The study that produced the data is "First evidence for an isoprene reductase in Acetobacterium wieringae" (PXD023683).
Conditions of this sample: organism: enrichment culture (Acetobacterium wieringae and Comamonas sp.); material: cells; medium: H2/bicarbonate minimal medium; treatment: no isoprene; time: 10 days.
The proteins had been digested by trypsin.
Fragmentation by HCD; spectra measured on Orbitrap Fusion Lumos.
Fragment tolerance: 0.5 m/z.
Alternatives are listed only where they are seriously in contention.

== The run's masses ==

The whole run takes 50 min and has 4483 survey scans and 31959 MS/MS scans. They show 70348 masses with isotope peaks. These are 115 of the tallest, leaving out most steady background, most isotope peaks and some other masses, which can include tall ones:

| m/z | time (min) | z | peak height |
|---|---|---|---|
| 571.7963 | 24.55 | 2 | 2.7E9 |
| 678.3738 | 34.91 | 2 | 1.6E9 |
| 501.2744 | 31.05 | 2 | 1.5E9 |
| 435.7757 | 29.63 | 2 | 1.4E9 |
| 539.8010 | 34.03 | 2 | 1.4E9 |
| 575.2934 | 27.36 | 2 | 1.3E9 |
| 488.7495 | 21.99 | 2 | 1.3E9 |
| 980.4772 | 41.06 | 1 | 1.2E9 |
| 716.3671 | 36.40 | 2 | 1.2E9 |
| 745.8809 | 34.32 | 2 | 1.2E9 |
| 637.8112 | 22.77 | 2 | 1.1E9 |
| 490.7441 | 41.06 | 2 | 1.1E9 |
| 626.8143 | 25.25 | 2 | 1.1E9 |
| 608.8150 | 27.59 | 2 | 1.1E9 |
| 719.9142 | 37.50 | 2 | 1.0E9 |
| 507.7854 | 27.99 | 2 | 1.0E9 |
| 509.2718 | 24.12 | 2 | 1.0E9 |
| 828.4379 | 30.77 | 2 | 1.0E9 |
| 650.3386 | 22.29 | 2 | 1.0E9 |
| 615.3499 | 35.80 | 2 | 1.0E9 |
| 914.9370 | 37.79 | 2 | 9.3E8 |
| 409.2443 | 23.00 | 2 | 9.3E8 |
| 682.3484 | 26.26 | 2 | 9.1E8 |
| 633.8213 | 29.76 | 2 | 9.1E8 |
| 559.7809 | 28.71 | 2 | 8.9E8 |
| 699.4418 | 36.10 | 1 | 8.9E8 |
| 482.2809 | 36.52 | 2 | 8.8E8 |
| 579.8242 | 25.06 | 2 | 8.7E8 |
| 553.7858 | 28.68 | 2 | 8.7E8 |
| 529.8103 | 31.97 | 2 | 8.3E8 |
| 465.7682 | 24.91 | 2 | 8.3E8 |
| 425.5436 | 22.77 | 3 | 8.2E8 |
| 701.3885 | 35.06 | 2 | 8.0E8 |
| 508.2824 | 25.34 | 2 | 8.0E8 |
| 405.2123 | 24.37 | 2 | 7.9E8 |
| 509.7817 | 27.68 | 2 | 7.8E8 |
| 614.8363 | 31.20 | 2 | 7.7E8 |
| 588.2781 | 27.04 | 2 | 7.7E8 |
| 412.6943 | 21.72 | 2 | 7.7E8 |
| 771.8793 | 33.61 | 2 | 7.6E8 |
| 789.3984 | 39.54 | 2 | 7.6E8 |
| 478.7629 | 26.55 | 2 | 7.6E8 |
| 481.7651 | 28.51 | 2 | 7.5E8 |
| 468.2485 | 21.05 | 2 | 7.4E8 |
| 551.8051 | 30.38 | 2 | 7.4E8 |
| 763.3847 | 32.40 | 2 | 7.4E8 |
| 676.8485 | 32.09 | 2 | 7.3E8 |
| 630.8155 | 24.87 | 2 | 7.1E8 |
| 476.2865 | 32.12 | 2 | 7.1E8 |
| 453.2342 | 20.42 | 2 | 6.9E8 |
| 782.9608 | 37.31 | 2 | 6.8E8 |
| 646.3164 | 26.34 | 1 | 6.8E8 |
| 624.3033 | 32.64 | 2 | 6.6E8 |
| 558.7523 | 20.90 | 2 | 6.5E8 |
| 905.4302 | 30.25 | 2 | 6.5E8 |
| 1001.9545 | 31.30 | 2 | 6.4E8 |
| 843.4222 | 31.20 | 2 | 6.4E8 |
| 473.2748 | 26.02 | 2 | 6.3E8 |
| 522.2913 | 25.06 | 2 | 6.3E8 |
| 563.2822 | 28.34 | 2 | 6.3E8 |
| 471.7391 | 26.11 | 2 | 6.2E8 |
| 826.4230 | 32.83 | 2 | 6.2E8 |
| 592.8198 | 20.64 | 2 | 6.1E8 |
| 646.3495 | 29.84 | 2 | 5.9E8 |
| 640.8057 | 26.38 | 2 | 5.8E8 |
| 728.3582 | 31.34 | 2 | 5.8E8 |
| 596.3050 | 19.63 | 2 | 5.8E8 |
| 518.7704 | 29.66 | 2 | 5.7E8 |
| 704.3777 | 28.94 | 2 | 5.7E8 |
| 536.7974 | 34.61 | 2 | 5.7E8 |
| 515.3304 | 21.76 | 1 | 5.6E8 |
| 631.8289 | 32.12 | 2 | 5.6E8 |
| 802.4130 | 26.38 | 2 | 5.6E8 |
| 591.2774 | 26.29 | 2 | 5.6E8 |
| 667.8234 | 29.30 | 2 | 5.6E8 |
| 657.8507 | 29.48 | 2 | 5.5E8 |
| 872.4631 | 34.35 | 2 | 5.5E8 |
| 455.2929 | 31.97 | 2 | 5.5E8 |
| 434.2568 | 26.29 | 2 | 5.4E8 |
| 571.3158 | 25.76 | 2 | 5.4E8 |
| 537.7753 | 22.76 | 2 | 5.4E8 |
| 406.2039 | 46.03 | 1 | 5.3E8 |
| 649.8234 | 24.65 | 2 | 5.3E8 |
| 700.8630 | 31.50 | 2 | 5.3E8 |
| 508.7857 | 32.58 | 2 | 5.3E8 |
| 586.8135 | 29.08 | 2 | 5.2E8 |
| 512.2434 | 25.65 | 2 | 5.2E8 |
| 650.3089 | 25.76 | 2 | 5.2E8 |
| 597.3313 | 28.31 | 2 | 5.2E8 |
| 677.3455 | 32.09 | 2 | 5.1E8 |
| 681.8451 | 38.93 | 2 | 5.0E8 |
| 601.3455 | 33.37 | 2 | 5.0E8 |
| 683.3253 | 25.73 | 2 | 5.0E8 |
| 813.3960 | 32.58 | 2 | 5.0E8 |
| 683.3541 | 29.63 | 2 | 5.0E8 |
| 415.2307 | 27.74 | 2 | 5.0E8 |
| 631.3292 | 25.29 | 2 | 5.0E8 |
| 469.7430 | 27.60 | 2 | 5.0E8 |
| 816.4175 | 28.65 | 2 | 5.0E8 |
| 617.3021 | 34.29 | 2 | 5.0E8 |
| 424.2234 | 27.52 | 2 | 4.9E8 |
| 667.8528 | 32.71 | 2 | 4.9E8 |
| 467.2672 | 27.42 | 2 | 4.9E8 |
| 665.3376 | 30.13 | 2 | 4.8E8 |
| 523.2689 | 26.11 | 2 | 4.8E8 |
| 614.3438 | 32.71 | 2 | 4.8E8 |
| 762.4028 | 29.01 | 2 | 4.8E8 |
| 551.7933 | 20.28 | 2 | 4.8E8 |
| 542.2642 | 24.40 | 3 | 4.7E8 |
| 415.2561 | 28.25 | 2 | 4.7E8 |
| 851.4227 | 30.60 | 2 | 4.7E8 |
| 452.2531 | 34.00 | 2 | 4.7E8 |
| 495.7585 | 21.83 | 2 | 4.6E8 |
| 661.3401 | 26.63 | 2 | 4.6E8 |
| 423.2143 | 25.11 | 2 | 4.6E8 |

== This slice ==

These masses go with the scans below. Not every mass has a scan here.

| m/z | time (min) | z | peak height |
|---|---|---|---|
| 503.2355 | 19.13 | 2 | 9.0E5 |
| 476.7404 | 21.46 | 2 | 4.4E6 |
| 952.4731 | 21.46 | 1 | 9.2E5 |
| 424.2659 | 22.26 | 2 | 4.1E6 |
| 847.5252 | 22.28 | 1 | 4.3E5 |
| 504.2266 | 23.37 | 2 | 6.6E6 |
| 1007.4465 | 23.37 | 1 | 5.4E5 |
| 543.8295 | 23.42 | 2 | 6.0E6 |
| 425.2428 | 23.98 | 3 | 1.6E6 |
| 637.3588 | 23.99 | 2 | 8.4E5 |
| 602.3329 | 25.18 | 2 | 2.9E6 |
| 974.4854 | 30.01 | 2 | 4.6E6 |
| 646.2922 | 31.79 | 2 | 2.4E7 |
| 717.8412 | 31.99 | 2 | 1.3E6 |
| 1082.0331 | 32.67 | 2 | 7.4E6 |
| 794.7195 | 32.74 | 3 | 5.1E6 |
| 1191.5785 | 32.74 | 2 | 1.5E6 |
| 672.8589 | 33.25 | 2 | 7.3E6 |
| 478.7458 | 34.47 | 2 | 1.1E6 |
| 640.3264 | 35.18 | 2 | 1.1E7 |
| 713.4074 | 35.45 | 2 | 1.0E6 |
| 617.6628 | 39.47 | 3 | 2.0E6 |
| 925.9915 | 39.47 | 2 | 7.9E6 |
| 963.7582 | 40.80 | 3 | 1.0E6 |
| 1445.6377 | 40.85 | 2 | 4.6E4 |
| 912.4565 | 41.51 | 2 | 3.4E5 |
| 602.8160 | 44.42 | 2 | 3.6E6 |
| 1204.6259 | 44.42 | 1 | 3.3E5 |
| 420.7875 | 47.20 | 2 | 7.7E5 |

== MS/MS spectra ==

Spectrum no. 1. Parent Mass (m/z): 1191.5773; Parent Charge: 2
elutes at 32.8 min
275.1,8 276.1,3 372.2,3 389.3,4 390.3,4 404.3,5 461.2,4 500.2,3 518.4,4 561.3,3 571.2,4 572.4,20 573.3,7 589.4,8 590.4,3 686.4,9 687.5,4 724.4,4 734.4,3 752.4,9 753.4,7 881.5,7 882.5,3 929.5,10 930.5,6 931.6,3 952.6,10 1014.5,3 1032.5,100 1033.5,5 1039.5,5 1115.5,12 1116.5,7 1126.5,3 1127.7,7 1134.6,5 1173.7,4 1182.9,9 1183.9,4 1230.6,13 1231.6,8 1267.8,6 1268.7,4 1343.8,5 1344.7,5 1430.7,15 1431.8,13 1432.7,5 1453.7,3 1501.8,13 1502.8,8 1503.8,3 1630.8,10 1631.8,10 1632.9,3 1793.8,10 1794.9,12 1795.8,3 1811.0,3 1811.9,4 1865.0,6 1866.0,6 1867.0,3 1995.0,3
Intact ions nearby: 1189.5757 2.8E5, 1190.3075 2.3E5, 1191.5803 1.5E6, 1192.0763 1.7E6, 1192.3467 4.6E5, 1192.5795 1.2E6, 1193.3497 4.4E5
Identified fragments:
- y3 +GAK, 275.1
- y4 +E, 404.3
- y7 +NPA, 686.4
- y9 +NE, 929.5
- y11 +SV, 1115.5
- y12 +D, 1230.6
- y13 +I, 1343.8
- y14 +S, 1430.7
- y15 +A, 1501.8
- y16 +E, 1630.8
- y17 +Y, 1793.8
- y18 +A, 1865.0
- y21²⁺ +FLE, 1127.7
- b3 +KFL, 389.3
- b4 +E, 518.4
- b5 +A, 589.4
- b6 +Y, 752.4
- b7 +E, 881.5
- b8 +A, 952.6
- b9 +S, 1039.5
- b11 +ID, 1267.8
- b13 +SV, 1453.7
- b16 +NEN, 1811.0
- b3-NH3, 372.2
- b4-H2O, 500.2
- b6-H2O, 734.4
- b10-H2O, 1134.6
- a5, 561.3
- a6, 724.4
- y6 or b5-NH3, 572.4
- precursor-H2O²⁺, 1182.9
- b5 13C, 590.4
- y7 13C, 687.5
- b7 13C, 882.5
- y9 13C, 930.5
- y11 13C, 1116.5
- y12 13C, 1231.6
- b11 13C, 1268.7
- y13 13C, 1344.7
- y14 13C, 1431.8
- y15 13C, 1502.8
- y16 13C, 1631.8
- y17 13C, 1794.9
- y18 13C, 1866.0
Proposed sequence: KFLEAYEASIDSVNENPAEGAK
ID confidence: 0.99
Not ruled out: none close

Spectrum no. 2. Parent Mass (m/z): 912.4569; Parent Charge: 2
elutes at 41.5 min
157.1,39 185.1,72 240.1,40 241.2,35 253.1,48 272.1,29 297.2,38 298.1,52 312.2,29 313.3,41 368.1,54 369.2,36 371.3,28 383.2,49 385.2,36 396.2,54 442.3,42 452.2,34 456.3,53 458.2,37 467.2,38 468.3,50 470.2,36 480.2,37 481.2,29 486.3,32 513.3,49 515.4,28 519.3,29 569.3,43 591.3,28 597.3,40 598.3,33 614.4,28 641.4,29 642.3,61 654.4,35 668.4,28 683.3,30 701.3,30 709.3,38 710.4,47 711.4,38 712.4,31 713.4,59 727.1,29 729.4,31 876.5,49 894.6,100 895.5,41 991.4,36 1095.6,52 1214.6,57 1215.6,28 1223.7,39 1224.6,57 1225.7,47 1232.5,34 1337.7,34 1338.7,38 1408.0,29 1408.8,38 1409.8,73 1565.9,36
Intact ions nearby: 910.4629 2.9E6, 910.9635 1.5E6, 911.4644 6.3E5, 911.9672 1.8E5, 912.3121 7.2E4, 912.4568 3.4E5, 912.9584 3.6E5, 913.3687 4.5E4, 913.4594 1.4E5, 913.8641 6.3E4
Identified fragments:
- y2 +AY, 253.1
- b2 +AL, 185.1
- b3 +Q, 313.3
- b4 +E, 442.3
- b5 +A, 513.3
- b6 +E, 642.3
- b7 +A, 713.4
- b8 +Y, 876.5
- b9 +D, 991.4
- b12 +GPS, 1232.5
- b12-H2O, 1214.6
- a2, 157.1
- a6, 614.4
- b12-H2O 13C, 1215.6
Proposed sequence: ALQEAEAYDGPSLIIAY
ID confidence: 0.99
Not ruled out: none close

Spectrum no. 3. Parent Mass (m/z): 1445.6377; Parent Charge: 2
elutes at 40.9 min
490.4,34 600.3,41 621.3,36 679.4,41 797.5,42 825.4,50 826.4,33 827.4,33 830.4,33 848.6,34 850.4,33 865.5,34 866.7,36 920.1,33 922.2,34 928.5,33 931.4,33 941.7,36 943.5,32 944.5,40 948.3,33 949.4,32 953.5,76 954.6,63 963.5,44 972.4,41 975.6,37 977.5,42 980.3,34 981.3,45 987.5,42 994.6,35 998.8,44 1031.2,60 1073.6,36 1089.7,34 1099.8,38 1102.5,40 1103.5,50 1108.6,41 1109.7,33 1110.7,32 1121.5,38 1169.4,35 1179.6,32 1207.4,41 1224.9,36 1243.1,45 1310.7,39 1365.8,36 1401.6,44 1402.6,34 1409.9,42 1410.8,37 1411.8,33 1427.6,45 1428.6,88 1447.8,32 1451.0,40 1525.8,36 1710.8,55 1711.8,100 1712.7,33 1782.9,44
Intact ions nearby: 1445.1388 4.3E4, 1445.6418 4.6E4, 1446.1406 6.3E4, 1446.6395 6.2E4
Identified fragments:
- y7, 865.5
- y8 +D, 980.3
- y15, 1710.8
- b6, 600.3
- b8 +FT, 848.6
- b9 +E, 977.5
- b10 +M, 1108.6
- b11 +A, 1179.6
- b8-H2O, 830.4
Proposed sequence: EAEAQAFTEMAGENTSLEDEFEALEK with an M+1 precursor
ID confidence: 0.75
Not ruled out: EAEAQAFTEMAGEN[+0.9840]TSLEDEFEALEK [0.15]

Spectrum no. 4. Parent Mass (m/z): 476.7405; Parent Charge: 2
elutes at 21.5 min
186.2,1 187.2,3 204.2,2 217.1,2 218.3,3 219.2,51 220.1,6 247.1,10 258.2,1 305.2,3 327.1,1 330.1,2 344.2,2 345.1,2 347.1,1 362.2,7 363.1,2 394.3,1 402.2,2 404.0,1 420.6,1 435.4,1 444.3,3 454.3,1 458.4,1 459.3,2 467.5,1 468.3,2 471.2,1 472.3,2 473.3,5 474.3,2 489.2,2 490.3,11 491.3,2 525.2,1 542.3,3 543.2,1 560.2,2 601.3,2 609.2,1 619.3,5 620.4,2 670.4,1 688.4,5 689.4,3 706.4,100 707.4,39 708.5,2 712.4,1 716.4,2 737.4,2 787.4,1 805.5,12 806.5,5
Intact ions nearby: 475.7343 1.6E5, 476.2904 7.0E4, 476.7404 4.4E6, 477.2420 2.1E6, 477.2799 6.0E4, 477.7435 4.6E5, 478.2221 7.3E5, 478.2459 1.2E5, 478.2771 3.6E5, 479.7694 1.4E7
Identified fragments:
- y2 +AK, 218.3
- y3 +S, 305.2
- y4 +G, 362.2
- y5 +Q, 490.3
- y6 +E, 619.3
- y7 +S, 706.4
- y8 +V, 805.5
- b2 +FV, 247.1
- y4-H2O, 344.2
- y5-H2O, 472.3
- y5-NH3, 473.3
- y7-H2O, 688.4
- a2, 219.2
- y4 13C, 363.1
- y5-NH3 13C, 474.3
- y5 13C, 491.3
- y7 13C, 707.4
Proposed sequence: FVSEQGSAK
ID confidence: 0.99
Not ruled out: none close

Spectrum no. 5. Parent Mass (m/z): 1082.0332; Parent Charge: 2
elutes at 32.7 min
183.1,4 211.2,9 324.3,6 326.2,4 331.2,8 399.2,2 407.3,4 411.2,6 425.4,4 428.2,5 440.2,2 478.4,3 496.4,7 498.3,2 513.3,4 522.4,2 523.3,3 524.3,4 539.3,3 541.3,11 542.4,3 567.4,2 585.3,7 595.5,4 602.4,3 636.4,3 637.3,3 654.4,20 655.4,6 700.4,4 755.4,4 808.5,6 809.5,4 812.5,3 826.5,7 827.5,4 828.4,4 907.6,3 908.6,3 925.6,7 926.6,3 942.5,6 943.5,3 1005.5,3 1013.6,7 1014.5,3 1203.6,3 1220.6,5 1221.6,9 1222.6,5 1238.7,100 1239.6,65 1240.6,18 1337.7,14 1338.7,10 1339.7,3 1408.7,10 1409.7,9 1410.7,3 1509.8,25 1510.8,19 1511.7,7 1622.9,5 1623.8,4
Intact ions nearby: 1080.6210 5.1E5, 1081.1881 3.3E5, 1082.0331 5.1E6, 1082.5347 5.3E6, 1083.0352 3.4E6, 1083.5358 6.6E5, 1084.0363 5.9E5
Identified fragments:
- y4, 498.3
- y5 +S, 585.3
- y6 +D, 700.4
- y7 +Q, 828.4
- y8 +N, 942.5
- y9 +A, 1013.6
- y11 +PQ, 1238.7
- y12 +V, 1337.7
- y13 +A, 1408.7
- y14 +T, 1509.8
- y15 +I, 1622.9
- b3 +TND, 331.2
- b4 +P, 428.2
- b5 +L, 541.3
- b6 +I, 654.4
- b7 +T, 755.4
- b8 +A, 826.5
- b9 +V, 925.6
- y5-H2O, 567.4
- y11-H2O, 1220.6
- b4-NH3, 411.2
- b5-H2O, 523.3
- b5-NH3, 524.3
- b6-H2O, 636.4
- b6-NH3, 637.3
- b8-H2O, 808.5
- b9-H2O, 907.6
- b10-NH3, 1005.5
- a5, 513.3
- y11-NH3 or b12, 1221.6
- b5 13C, 542.4
- b6 13C, 655.4
- b8 13C, 827.5
- b9 13C, 926.6
- y8 13C, 943.5
- y9 13C, 1014.5
- y11 13C, 1239.6
- y12 13C, 1338.7
- y13 13C, 1409.7
- y14 13C, 1510.8
- y15 13C, 1623.8
Proposed sequence: TNDPLITAVPQANQDSYTSK
ID confidence: 0.99
Not ruled out: none close

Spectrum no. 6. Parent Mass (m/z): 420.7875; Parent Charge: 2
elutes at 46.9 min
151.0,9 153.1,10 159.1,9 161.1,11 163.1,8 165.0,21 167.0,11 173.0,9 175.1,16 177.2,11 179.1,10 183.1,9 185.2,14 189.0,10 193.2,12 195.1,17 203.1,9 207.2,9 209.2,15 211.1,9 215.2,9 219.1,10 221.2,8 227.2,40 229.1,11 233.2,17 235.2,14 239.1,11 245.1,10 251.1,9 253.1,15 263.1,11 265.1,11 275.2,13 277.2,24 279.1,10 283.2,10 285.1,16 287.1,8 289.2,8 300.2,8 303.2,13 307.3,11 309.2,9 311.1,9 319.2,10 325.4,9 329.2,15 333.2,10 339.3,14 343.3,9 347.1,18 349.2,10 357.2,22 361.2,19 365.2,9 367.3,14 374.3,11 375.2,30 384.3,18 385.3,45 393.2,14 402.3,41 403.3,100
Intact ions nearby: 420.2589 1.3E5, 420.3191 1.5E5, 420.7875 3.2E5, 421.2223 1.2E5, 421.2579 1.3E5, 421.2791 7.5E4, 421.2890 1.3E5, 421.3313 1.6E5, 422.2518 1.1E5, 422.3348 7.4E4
Identified fragments: nothing assigned
Proposed sequence: unassigned

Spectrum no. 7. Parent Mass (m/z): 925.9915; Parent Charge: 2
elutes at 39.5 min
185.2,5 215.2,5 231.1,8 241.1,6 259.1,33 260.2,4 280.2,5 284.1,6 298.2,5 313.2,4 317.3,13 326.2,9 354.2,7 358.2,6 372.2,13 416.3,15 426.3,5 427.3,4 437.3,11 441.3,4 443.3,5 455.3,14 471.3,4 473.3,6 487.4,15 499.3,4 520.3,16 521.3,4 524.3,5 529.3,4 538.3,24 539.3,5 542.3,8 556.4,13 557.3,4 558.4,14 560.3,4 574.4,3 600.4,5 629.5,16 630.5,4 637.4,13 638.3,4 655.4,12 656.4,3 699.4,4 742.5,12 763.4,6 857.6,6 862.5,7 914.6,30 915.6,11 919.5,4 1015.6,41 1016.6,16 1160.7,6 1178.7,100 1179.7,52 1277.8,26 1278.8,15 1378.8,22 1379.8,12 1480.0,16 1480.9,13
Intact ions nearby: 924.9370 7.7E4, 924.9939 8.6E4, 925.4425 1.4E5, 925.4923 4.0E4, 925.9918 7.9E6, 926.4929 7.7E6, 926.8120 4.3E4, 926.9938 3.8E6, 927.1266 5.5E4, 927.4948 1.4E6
Identified fragments:
- y3 +GLK, 317.3
- y4 +V, 416.3
- y5 +A, 487.4
- y6 +A, 558.4
- y7 +A, 629.5
- y8 +I, 742.5
- y9 +D, 857.6
- y10 +G, 914.6
- y11 +T, 1015.6
- y12 +Y, 1178.7
- y13 +V, 1277.8
- y14 +T, 1378.8
- y15 +T, 1480.0
- b2 +EE, 259.1
- b3 +I, 372.2
- b4 +T, 473.3
- b5 +T, 574.4
- y11-H2O²⁺, 499.3
- y12-H2O, 1160.7
- b2-H2O, 241.1
- b3-H2O, 354.2
- b4-H2O, 455.3
- b5-H2O, 556.4
- b6-H2O, 655.4
- b8-H2O, 919.5
- a2, 231.1
- y7 13C, 630.5
- y10 13C, 915.6
- y11 13C, 1016.6
- y12 13C, 1179.7
- y13 13C, 1278.8
- y14 13C, 1379.8
- y15 13C, 1480.9
Proposed sequence: EEITTVYTGDIAAAVGLK
ID confidence: 0.99
Not ruled out: none close

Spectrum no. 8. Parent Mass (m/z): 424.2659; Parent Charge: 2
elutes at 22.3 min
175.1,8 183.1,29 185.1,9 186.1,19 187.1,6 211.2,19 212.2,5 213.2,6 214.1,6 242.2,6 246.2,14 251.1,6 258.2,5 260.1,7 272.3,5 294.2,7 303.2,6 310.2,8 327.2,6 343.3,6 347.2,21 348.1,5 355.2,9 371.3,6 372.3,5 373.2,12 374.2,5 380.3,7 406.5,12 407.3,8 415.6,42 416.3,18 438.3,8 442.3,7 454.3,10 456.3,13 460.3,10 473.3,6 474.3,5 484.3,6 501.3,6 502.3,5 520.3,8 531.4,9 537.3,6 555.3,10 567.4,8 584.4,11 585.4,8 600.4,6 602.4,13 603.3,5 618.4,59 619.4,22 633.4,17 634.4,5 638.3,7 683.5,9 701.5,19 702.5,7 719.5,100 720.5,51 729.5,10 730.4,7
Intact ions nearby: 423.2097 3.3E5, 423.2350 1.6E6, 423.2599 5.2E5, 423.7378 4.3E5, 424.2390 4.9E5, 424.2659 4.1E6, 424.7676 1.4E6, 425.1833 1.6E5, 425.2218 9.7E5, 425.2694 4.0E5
Identified fragments:
- y2 +VK, 246.2
- y3 +T, 347.2
- y4 +L, 460.3
- y5 +A, 531.4
- y6 +S, 618.4
- y7 +T, 719.5
- b5, 501.3
- b6 +T, 602.4
- b7 +V, 701.5
- y4-H2O, 442.3
- y6-H2O, 600.4
- b2-NH3, 213.2
- b4-NH3, 371.3
- b5-NH3, 484.3
- b6-H2O, 584.4
- b7-H2O, 683.5
- precursor-H2O²⁺, 415.6
- b6 13C, 603.3
- y6 13C, 619.4
- y7 13C, 720.5
Proposed sequence: KTSALTVK
ID confidence: 0.99
Not ruled out: none close

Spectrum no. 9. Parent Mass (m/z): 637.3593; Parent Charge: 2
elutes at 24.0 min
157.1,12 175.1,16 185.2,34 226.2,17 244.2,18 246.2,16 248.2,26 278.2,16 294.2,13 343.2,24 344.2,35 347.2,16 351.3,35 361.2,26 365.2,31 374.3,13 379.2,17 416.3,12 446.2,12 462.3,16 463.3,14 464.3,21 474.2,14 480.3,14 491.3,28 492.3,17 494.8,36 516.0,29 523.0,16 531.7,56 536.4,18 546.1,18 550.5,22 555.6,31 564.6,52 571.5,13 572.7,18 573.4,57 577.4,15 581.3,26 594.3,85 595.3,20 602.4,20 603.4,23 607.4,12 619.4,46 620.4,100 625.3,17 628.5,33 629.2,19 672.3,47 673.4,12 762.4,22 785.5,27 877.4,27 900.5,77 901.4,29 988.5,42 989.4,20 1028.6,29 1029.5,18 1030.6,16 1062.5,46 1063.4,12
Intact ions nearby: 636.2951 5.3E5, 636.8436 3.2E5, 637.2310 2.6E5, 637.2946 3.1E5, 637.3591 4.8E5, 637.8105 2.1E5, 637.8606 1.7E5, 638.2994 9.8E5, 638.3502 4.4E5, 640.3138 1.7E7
Identified fragments:
- y2 +VK, 246.2
- y3 +K, 374.3
- y5 +LD, 602.4
- b6, 672.3
- b7 +L, 785.5
- b8 +D, 900.5
- b9 +K, 1028.6
- b10²⁺ +V, 564.6
- precursor-H2O²⁺, 628.5
- b6 13C, 673.4
- b8 13C, 901.4
- b9 13C, 1029.5
Proposed sequence: RAVETDLDKVK
ID confidence: 0.95
Not ruled out: none close

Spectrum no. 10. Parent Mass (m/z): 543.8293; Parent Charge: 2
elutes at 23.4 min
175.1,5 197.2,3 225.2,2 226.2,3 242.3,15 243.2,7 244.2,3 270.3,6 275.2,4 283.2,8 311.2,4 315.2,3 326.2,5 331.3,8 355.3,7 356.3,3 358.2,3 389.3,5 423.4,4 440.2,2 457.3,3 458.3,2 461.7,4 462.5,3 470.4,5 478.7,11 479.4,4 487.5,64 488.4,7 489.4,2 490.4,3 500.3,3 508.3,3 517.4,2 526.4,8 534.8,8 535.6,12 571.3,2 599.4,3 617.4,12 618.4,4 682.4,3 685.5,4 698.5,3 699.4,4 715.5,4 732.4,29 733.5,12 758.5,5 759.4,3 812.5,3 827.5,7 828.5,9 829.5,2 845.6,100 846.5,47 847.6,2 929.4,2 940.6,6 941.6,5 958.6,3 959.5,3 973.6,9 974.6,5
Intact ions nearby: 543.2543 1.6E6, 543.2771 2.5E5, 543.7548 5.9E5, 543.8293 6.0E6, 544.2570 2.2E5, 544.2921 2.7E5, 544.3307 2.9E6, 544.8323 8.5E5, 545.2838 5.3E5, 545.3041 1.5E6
Identified fragments:
- y2 +KK, 275.2
- y3 +N, 389.3
- y5 +EV, 617.4
- y6 +D, 732.4
- y7 +L, 845.6
- y8 +K, 973.6
- y8²⁺, 487.5
- b2 +IK, 242.3
- b3 +L, 355.3
- b6 +DEV, 698.5
- b7 +N, 812.5
- b8 +K, 940.6
- y6-NH3, 715.5
- y7-H2O, 827.5
- y7-NH3, 828.5
- b2-NH3, 225.2
- y5 13C, 618.4
- y6 13C, 733.5
- y7-NH3 13C, 829.5
- y7 13C, 846.5
- y8 13C, 974.6
Proposed sequence: IKLDEVNKK
ID confidence: 0.99
Not ruled out: none close

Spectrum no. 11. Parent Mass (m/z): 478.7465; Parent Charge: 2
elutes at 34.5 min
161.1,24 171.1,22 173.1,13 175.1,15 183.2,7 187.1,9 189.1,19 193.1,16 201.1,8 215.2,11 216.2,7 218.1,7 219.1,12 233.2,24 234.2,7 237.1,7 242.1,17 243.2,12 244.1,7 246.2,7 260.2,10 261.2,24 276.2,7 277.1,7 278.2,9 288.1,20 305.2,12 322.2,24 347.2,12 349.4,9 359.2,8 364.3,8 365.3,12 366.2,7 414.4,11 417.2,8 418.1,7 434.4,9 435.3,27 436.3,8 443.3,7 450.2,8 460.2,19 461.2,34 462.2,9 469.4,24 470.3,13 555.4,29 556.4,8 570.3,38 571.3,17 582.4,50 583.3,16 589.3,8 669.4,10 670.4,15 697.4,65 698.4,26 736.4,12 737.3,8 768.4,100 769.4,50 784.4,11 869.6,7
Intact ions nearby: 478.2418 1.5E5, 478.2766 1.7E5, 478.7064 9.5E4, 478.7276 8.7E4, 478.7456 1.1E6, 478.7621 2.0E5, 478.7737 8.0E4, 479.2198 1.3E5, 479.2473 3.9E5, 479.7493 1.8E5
Identified fragments:
- y1 +R, 175.1
- y2 +F, 322.2
- y4 +FI, 582.4
- y5 +D, 697.4
- y5²⁺, 349.4
- y6 +A, 768.4
- y7 +T, 869.6
- b2 +ST, 189.1
- b3 +A, 260.2
- y2-NH3, 305.2
- b2-H2O, 171.1
- b3-H2O, 242.1
- a2, 161.1
- a4, 347.2
- y3 or y7²⁺, 435.3
- y4 13C, 583.3
- y5 13C, 698.4
- y6 13C, 769.4
Proposed sequence: STADFIFR
ID confidence: 0.98
Not ruled out: none close

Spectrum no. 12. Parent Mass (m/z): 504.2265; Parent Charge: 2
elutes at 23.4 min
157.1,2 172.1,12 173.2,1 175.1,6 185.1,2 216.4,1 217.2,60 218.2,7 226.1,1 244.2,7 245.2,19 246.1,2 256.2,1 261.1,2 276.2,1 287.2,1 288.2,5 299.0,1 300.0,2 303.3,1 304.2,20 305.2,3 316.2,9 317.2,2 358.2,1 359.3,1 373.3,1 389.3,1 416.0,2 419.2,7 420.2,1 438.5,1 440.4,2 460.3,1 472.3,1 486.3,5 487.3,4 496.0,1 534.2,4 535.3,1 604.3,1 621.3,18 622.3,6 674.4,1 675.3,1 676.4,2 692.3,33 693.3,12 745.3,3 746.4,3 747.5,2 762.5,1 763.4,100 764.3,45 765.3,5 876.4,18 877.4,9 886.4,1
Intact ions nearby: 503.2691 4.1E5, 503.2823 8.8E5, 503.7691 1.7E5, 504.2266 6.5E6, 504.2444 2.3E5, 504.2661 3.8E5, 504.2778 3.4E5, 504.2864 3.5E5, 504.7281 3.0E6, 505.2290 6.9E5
Identified fragments:
- y1 +R, 175.1
- y2 +E, 304.2
- y3 +D, 419.2
- y4 +D, 534.2
- y5 +S, 621.3
- y6 +A, 692.3
- y7 +A, 763.4
- y8 +L, 876.4
- b2 +ML, 245.2
- b3 +A, 316.2
- y1-H2O, 157.1
- y7-H2O, 745.3
- a2, 217.2
- a3, 288.2
- a7, 676.4
- y3 13C, 420.2
- y4 13C, 535.3
- y5 13C, 622.3
- y6 13C, 693.3
- y7 13C, 764.3
- y8 13C, 877.4
Proposed sequence: MLAASDDER
ID confidence: 0.99
Not ruled out: none close

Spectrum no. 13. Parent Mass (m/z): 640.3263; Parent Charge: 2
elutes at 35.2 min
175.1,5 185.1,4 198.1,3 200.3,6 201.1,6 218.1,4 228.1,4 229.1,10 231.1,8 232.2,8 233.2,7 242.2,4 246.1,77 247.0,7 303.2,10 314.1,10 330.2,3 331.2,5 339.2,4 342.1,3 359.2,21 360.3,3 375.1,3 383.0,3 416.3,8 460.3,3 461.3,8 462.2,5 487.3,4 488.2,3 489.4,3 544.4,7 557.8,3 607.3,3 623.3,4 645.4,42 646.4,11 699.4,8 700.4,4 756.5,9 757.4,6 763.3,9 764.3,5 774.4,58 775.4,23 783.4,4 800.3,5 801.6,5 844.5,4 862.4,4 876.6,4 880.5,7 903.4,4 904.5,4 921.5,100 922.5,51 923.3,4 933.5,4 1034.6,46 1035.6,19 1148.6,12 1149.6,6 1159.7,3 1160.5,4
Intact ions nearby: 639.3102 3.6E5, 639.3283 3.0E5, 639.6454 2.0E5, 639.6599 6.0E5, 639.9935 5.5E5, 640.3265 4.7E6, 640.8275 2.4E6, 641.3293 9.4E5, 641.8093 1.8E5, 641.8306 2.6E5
Identified fragments:
- y1 +R, 175.1
- y2 +G, 232.2
- y3 +A, 303.2
- y4 +I, 416.3
- y5 +Q, 544.4
- y6 +T, 645.4
- y7 +E, 774.4
- y8 +F, 921.5
- y8²⁺, 461.3
- y9 +I, 1034.6
- y10 +N, 1148.6
- b2 +MN, 246.1
- b3 +I, 359.2
- y6-H2O²⁺, 314.1
- y7-H2O, 756.5
- y8-H2O, 903.4
- y8-NH3, 904.5
- b2-H2O, 228.1
- b2-NH3, 229.1
- b3-NH3, 342.1
- a2, 218.1
- a3, 331.2
- a5, 607.3
- b3 13C, 360.3
- y6 13C, 646.4
- y7 13C, 775.4
- y8 13C, 922.5
- y9 13C, 1035.6
- y10 13C, 1149.6
Proposed sequence: MNIFETQIAGR
ID confidence: 0.99
Not ruled out: none close

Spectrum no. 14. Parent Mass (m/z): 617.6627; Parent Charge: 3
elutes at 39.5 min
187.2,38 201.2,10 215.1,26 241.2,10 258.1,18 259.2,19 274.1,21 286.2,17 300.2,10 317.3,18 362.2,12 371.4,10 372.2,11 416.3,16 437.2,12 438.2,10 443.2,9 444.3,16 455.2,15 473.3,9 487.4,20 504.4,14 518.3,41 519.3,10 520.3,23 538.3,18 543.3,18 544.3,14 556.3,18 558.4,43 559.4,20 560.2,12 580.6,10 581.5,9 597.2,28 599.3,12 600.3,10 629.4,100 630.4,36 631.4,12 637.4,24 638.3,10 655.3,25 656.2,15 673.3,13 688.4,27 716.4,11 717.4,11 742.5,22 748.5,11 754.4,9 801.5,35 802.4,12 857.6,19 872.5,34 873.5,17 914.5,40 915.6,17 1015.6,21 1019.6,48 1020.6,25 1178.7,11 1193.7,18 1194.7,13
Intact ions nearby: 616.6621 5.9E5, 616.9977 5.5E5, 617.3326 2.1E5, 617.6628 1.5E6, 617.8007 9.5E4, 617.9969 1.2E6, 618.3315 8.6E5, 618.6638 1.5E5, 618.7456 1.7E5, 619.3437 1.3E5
The same neutral mass as scan 7, at another charge and at about the same time. The peaks in common include scan 7's y5, y6, y7, y8, y9, y10, y11 and y12.
Identified fragments:
- y3 +GLK, 317.3
- y4 +V, 416.3
- y5 +A, 487.4
- y6 +A, 558.4
- y7 +A, 629.4
- y8 +I, 742.5
- y9 +D, 857.6
- y10 +G, 914.5
- y11 +T, 1015.6
- y12 +Y, 1178.7
- b2 +EE, 259.2
- b3 +I, 372.2
- b4 +T, 473.3
- b6 +TV, 673.3
- y3-NH3, 300.2
- b2-H2O, 241.2
- b5-H2O, 556.3
- y6 13C, 559.4
- y7 13C, 630.4
- y10 13C, 915.6
Proposed sequence: EEITTVYTGDIAAAVGLK
ID confidence: 0.99
Not ruled out: none close

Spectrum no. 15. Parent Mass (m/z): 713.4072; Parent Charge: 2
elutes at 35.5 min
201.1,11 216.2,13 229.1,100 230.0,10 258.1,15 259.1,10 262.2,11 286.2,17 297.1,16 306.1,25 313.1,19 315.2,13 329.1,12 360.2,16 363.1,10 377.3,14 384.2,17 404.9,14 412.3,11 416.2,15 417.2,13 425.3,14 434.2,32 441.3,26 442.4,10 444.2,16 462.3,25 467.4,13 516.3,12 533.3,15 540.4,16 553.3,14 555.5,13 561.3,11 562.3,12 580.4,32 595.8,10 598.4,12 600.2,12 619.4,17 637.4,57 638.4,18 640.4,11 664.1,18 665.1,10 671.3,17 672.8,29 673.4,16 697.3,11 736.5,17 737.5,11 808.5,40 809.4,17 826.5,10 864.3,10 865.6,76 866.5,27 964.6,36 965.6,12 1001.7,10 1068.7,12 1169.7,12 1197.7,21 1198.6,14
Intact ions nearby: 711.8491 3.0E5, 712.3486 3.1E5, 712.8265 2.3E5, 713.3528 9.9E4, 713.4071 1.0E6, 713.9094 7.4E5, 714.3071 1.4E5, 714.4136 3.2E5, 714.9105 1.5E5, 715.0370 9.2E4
Identified fragments:
- y2 +PL, 229.1
- y4 +PV, 425.3
- y5 +K, 553.3
- y6 +S, 640.4
- y8 +PA, 808.5
- y8²⁺, 404.9
- y9 +G, 865.6
- y10 +V, 964.6
- b3 +GVT, 258.1
- b4 +G, 315.2
- b5 +F, 462.3
- b6 +V, 561.3
- b11, 1001.7
- b13 +PV, 1197.7
- b4-H2O, 297.1
- b5-H2O, 444.2
- b8-H2O, 697.3
- a5, 434.2
- a6, 533.3
- a13, 1169.7
- y8 13C, 809.4
- y9 13C, 866.5
- y10 13C, 965.6
- b13 13C, 1198.6
Proposed sequence: GVTGFVGPASKPVPL
ID confidence: 0.99
Not ruled out: none close

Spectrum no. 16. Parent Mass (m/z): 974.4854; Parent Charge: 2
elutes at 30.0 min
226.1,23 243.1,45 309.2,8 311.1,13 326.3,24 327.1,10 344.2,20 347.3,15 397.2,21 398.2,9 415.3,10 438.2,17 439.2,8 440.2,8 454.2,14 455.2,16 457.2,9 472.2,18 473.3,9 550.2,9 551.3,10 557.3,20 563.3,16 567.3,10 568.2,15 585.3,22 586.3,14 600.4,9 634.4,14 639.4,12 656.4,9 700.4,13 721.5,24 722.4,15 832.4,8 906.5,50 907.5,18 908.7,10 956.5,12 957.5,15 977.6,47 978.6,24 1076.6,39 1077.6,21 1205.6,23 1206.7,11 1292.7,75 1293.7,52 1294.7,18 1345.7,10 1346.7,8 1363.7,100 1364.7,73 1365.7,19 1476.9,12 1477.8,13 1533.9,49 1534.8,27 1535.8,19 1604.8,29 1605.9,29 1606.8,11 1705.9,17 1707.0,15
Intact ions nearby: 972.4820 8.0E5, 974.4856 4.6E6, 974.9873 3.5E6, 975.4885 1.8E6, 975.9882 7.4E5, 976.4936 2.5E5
Identified fragments:
- y3 +SIK, 347.3
- y5 +SE, 563.3
- y6 +A, 634.4
- y7 +S, 721.5
- y9 +GQ, 906.5
- y10 +A, 977.6
- y11 +V, 1076.6
- y12 +E, 1205.6
- y13 +S, 1292.7
- y14 +A, 1363.7
- y15 +I, 1476.9
- y16 +G, 1533.9
- y17 +A, 1604.8
- y18 +T, 1705.9
- b2 +NQ, 243.1
- b3 +T, 344.2
- b4 +A, 415.3
- b5 +G, 472.2
- b6 +I, 585.3
- b7 +A, 656.4
- y8-NH3, 832.4
- y14-H2O, 1345.7
- b2-NH3, 226.1
- b3-H2O, 326.3
- b4-H2O, 397.2
- b5-H2O, 454.2
- b5-NH3, 455.2
- b6-H2O, 567.3
- b6-NH3, 568.2
- b7-NH3, 639.4
- a6, 557.3
- y9 13C, 907.5
- y10 13C, 978.6
- y11 13C, 1077.6
- y12 13C, 1206.7
- y13 13C, 1293.7
- y14 13C, 1364.7
- y15 13C, 1477.8
- y16 13C, 1534.8
- y17 13C, 1605.9
- y18 13C, 1707.0
Proposed sequence: NQTAGIASEVAGQSASESIK
ID confidence: 0.99
Not ruled out: none close

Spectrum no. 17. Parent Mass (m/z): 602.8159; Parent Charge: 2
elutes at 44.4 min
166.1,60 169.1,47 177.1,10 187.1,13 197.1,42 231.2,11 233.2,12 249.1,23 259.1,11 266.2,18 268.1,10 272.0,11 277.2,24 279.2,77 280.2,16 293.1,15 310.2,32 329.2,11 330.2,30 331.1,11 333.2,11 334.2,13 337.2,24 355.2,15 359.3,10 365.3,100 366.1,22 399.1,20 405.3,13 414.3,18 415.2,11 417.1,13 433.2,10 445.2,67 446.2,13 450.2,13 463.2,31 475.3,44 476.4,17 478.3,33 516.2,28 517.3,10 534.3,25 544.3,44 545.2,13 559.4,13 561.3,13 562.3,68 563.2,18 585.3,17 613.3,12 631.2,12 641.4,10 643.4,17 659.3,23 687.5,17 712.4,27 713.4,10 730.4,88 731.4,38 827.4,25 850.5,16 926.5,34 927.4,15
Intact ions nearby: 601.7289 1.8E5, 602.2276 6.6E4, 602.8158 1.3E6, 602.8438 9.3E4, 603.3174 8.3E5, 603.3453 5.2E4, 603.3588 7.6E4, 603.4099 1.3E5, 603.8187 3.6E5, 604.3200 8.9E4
Identified fragments:
- y1 +F, 166.1
- y2 +L, 279.2
- y4 +PV, 475.3
- y6 +PA, 643.4
- b2 +EF, 277.2
- b4 +AD, 463.2
- b5 +V, 562.3
- b6 +P, 659.3
- b7 +A, 730.4
- b8 +P, 827.4
- b9 +V, 926.5
- b2-H2O, 259.1
- b3-H2O, 330.2
- b4-H2O, 445.2
- b5-H2O, 544.3
- b6-H2O, 641.4
- b7-H2O, 712.4
- a2, 249.1
- a5, 534.3
- b4-H2O 13C, 446.2
- y4 13C, 476.4
- b5-H2O 13C, 545.2
- b5 13C, 563.2
- b7-H2O 13C, 713.4
- b7 13C, 731.4
- b9 13C, 927.4
Proposed sequence: EFADVPAPVLF
ID confidence: 0.99
Not ruled out: none close

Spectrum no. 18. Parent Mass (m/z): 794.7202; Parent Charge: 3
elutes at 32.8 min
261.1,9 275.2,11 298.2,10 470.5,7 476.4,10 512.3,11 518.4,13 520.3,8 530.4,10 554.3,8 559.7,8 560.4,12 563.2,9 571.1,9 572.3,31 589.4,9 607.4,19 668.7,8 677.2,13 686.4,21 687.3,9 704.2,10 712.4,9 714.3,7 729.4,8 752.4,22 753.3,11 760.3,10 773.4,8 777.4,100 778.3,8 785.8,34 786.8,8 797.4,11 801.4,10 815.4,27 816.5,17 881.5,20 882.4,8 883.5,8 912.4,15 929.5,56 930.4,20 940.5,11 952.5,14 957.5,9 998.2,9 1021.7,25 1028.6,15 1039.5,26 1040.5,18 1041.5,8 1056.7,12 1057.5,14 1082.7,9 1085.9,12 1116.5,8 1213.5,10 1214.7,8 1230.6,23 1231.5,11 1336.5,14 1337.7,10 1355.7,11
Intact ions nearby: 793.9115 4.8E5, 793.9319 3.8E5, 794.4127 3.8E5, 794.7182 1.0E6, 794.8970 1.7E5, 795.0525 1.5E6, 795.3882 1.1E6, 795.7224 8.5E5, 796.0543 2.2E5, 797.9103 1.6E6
Same neutral mass as scan 1, at another charge and at about the same time. The peaks in common include that scan's b6, b7, b8, b9, y3, y7, y9 and y12.
Identified fragments:
- y3 +GAK, 275.2
- y6 +PAE, 572.3
- y7 +N, 686.4
- y8 +E, 815.4
- y9 +N, 929.5
- y10 +V, 1028.6
- y12 +DS, 1230.6
- b4, 518.4
- b5 +A, 589.4
- b6 +Y, 752.4
- b7 +E, 881.5
- b8 +A, 952.5
- b9 +S, 1039.5
- b9²⁺, 520.3
- y6-H2O, 554.3
- y8-H2O, 797.4
- y9-NH3, 912.4
- y12-NH3, 1213.5
- y7 13C, 687.3
- b6 13C, 753.3
- y8 13C, 816.5
- b7 13C, 882.4
- y9 13C, 930.4
- b9 13C, 1040.5
- y12-NH3 13C, 1214.7
- y12 13C, 1231.5
Proposed sequence: KFLEAYEASIDSVNENPAEGAK
ID confidence: 0.99
Not ruled out: none close

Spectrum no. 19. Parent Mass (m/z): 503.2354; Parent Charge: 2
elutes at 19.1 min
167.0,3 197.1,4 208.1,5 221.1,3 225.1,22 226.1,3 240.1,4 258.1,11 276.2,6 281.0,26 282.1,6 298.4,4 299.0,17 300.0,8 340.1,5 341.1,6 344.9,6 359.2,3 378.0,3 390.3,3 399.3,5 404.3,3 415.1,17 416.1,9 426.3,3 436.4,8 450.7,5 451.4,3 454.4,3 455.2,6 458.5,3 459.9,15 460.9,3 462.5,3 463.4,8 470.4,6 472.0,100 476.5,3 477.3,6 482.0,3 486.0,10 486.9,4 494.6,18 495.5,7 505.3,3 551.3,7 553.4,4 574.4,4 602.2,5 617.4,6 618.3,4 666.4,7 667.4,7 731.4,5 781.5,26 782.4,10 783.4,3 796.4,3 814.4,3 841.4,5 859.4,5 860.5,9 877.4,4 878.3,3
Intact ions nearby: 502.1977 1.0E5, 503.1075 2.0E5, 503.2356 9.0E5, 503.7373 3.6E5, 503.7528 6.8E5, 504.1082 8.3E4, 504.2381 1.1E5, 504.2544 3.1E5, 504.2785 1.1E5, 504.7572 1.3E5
Identified fragments:
- y2 +EK, 276.2
- y3 +K, 404.3
- y4 +F, 551.3
- y5 +D, 666.4
- y6 +D, 781.5
- y7²⁺ +H, 459.9
- b2 +SH, 225.1
- b3 +D, 340.1
- b4 +D, 455.2
- b5 +F, 602.2
- b7 +KE, 859.4
- y2-H2O, 258.1
- b7-H2O, 841.4
- a2, 197.1
- precursor-H2O²⁺, 494.6
- y6 13C, 782.4
Proposed sequence: SHDDFKEK
ID confidence: 0.98
Not ruled out: none close

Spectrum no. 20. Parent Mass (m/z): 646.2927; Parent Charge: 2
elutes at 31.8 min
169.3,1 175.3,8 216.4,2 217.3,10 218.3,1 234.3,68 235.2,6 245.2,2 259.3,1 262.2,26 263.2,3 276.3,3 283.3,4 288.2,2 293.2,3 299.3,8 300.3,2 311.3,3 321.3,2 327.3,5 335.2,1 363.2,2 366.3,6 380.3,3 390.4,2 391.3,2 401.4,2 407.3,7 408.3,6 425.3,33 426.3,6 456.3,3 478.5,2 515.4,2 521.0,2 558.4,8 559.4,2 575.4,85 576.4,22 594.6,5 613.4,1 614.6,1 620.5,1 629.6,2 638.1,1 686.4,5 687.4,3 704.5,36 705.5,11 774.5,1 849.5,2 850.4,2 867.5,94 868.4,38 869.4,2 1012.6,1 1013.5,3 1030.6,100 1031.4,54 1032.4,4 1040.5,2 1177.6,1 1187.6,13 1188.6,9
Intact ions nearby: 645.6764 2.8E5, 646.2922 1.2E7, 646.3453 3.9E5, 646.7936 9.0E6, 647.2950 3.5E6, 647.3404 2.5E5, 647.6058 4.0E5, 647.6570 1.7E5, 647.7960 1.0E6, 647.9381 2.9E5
Identified fragments:
- y1 +R, 175.3
- y2 +T, 276.3
- y4 +AM, 478.5
- y5 +P, 575.4
- y6 +E, 704.5
- y7 +Y, 867.5
- y8 +Y, 1030.6
- b2 +NF, 262.2
- b3 +Y, 425.3
- y3-NH3, 390.4
- y5-NH3, 558.4
- y6-H2O, 686.4
- y7-H2O, 849.5
- y7-NH3, 850.4
- y8-NH3, 1013.5
- b2-NH3, 245.2
- a2, 234.3
- b3 13C, 426.3
- y5-NH3 13C, 559.4
- y5 13C, 576.4
- y6 13C, 705.5
- y7 13C, 868.4
- y8 13C, 1031.4
Proposed sequence: NFYYEPAMTR
ID confidence: 0.99
Not ruled out: none close

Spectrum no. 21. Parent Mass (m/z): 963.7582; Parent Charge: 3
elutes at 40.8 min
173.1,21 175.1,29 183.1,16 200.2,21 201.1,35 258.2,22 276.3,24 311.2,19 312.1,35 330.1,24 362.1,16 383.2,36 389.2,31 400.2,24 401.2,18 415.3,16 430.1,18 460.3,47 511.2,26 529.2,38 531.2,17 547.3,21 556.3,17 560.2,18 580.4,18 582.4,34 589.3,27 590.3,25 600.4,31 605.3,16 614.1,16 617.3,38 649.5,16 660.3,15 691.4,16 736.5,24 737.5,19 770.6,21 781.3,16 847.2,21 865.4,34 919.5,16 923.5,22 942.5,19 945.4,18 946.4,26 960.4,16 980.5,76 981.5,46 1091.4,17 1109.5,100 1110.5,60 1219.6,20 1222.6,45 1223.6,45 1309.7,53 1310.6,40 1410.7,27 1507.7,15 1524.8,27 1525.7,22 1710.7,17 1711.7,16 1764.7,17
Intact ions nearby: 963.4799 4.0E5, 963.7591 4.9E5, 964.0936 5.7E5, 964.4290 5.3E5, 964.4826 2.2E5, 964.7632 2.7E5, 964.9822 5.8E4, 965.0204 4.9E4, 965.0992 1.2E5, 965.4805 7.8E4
Identified fragments:
- y2 +EK, 276.3
- y3 +L, 389.2
- y4 +A, 460.3
- y5 +E, 589.3
- y6 +F, 736.5
- y7 +E, 865.4
- y8 +D, 980.5
- y9 +E, 1109.5
- y10 +L, 1222.6
- y11 +S, 1309.7
- y12 +T, 1410.7
- y13 +N, 1524.8
- y15 +GE, 1710.7
- b2 +EA, 201.1
- b3 +E, 330.1
- b5 +AQ, 529.2
- b6 +A, 600.4
- y2-H2O, 258.2
- y13-NH3, 1507.7
- b2-H2O, 183.1
- b3-H2O, 312.1
- b4-H2O, 383.2
- b5-H2O, 511.2
- b9-NH3, 960.4
- b12-NH3, 1219.6
- b18-H2O²⁺, 946.4
- a2, 173.1
- b10-NH3 or y9-H2O, 1091.4
- y8 13C, 981.5
- y9 13C, 1110.5
- y11 13C, 1310.6
- y13 13C, 1525.7
- y15 13C, 1711.7
Proposed sequence: EAEAQAFTEMAGENTSLEDEFEALEK
ID confidence: 0.99
Not ruled out: none close

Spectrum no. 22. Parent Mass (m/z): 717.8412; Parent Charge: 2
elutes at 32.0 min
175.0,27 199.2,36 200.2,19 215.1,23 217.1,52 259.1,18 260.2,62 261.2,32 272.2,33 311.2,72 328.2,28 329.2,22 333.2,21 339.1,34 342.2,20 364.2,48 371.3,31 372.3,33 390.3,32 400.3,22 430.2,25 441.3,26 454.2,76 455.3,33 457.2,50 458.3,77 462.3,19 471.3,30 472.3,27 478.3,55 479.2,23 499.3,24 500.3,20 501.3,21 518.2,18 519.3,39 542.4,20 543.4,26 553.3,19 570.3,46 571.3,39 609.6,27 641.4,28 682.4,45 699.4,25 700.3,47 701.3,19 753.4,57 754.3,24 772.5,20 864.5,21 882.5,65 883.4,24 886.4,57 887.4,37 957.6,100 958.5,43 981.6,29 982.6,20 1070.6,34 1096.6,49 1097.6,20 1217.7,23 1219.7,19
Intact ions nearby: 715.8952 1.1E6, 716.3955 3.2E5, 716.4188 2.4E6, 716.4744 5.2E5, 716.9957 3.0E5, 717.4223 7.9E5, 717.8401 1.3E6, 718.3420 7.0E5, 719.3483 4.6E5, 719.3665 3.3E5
Identified fragments:
- y3 +SVK, 333.2
- y4 +E, 462.3
- y7 +AGY, 753.4
- y8 +E, 882.5
- y9 +V, 981.6
- y10 +D, 1096.6
- b4, 339.1
- b5 +D, 454.2
- b6 +V, 553.3
- y8-H2O, 864.5
- a4, 311.2
- y6 or b7, 682.4
- y7 13C, 754.3
- y8 13C, 883.4
- y9 13C, 982.6
- y10 13C, 1097.6
Proposed sequence: [-17.0265]-QAGVDVEAGYESVK
ID confidence: 0.98
Not ruled out: none close

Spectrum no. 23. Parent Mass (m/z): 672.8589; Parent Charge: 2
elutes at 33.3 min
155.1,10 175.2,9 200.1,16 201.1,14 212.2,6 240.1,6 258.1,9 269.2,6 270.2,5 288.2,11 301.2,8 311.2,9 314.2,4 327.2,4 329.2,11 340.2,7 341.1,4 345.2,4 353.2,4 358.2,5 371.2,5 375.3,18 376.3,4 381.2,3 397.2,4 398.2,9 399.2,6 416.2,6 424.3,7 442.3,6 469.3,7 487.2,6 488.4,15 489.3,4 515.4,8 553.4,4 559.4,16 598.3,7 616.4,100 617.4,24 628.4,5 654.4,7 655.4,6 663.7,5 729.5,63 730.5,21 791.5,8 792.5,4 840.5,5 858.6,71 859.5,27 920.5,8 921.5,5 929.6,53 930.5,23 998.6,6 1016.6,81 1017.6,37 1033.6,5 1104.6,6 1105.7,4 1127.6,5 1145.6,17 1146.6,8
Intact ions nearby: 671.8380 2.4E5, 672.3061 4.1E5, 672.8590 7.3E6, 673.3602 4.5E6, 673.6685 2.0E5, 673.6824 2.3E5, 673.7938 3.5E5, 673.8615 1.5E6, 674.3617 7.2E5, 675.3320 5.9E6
Identified fragments:
- y1 +R, 175.2
- y2 +L, 288.2
- y3 +S, 375.3
- y4 +I, 488.4
- y5 +A, 559.4
- y6 +G, 616.4
- y7 +L, 729.5
- y8 +E, 858.6
- y9 +A, 929.6
- y10 +S, 1016.6
- y11 +E, 1145.6
- b3 +AGA, 200.1
- b4 +E, 329.2
- b5 +S, 416.2
- b6 +A, 487.2
- y3-NH3, 358.2
- y8-H2O, 840.5
- y10-H2O, 998.6
- y11-H2O, 1127.6
- b4-H2O, 311.2
- b5-H2O, 398.2
- b6-H2O, 469.3
- b7-H2O, 598.3
- a4, 301.2
- y3 13C, 376.3
- y4 13C, 489.3
- y6 13C, 617.4
- y7 13C, 730.5
- y8 13C, 859.5
- y9 13C, 930.5
- y10 13C, 1017.6
- y11 13C, 1146.6
Proposed sequence: AGAESAELGAISLR
ID confidence: 0.99
Not ruled out: none close

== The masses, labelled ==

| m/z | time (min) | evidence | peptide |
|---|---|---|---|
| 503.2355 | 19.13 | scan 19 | SHDDFKEK |
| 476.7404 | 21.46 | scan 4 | FVSEQGSAK |
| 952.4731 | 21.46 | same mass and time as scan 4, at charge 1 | FVSEQGSAK |
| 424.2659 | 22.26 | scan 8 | KTSALTVK |
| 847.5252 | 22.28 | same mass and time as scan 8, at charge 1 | KTSALTVK |
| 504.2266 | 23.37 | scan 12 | MLAASDDER |
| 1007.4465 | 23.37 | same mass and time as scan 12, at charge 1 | MLAASDDER |
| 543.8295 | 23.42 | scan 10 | IKLDEVNKK |
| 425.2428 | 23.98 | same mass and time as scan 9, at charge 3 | RAVETDLDKVK |
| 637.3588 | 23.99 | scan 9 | RAVETDLDKVK |
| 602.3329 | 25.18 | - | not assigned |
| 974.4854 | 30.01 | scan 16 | NQTAGIASEVAGQSASESIK |
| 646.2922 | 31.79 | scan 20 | NFYYEPAMTR |
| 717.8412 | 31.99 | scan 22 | [-17.0265]-QAGVDVEAGYESVK |
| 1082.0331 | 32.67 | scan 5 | TNDPLITAVPQANQDSYTSK |
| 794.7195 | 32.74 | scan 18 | KFLEAYEASIDSVNENPAEGAK |
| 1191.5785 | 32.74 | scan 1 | KFLEAYEASIDSVNENPAEGAK |
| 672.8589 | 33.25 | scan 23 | AGAESAELGAISLR |
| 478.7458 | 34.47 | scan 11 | STADFIFR |
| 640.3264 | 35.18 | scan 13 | MNIFETQIAGR |
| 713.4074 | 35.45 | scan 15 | GVTGFVGPASKPVPL |
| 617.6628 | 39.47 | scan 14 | EEITTVYTGDIAAAVGLK |
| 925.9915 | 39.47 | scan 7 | EEITTVYTGDIAAAVGLK |
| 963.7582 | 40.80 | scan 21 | EAEAQAFTEMAGENTSLEDEFEALEK |
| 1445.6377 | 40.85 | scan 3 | EAEAQAFTEMAGENTSLEDEFEALEK with an M+1 precursor (uncertain) |
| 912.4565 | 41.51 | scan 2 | ALQEAEAYDGPSLIIAY |
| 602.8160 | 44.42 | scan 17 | EFADVPAPVLF |
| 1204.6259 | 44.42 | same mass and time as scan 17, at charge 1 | EFADVPAPVLF |
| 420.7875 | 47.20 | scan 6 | not assigned |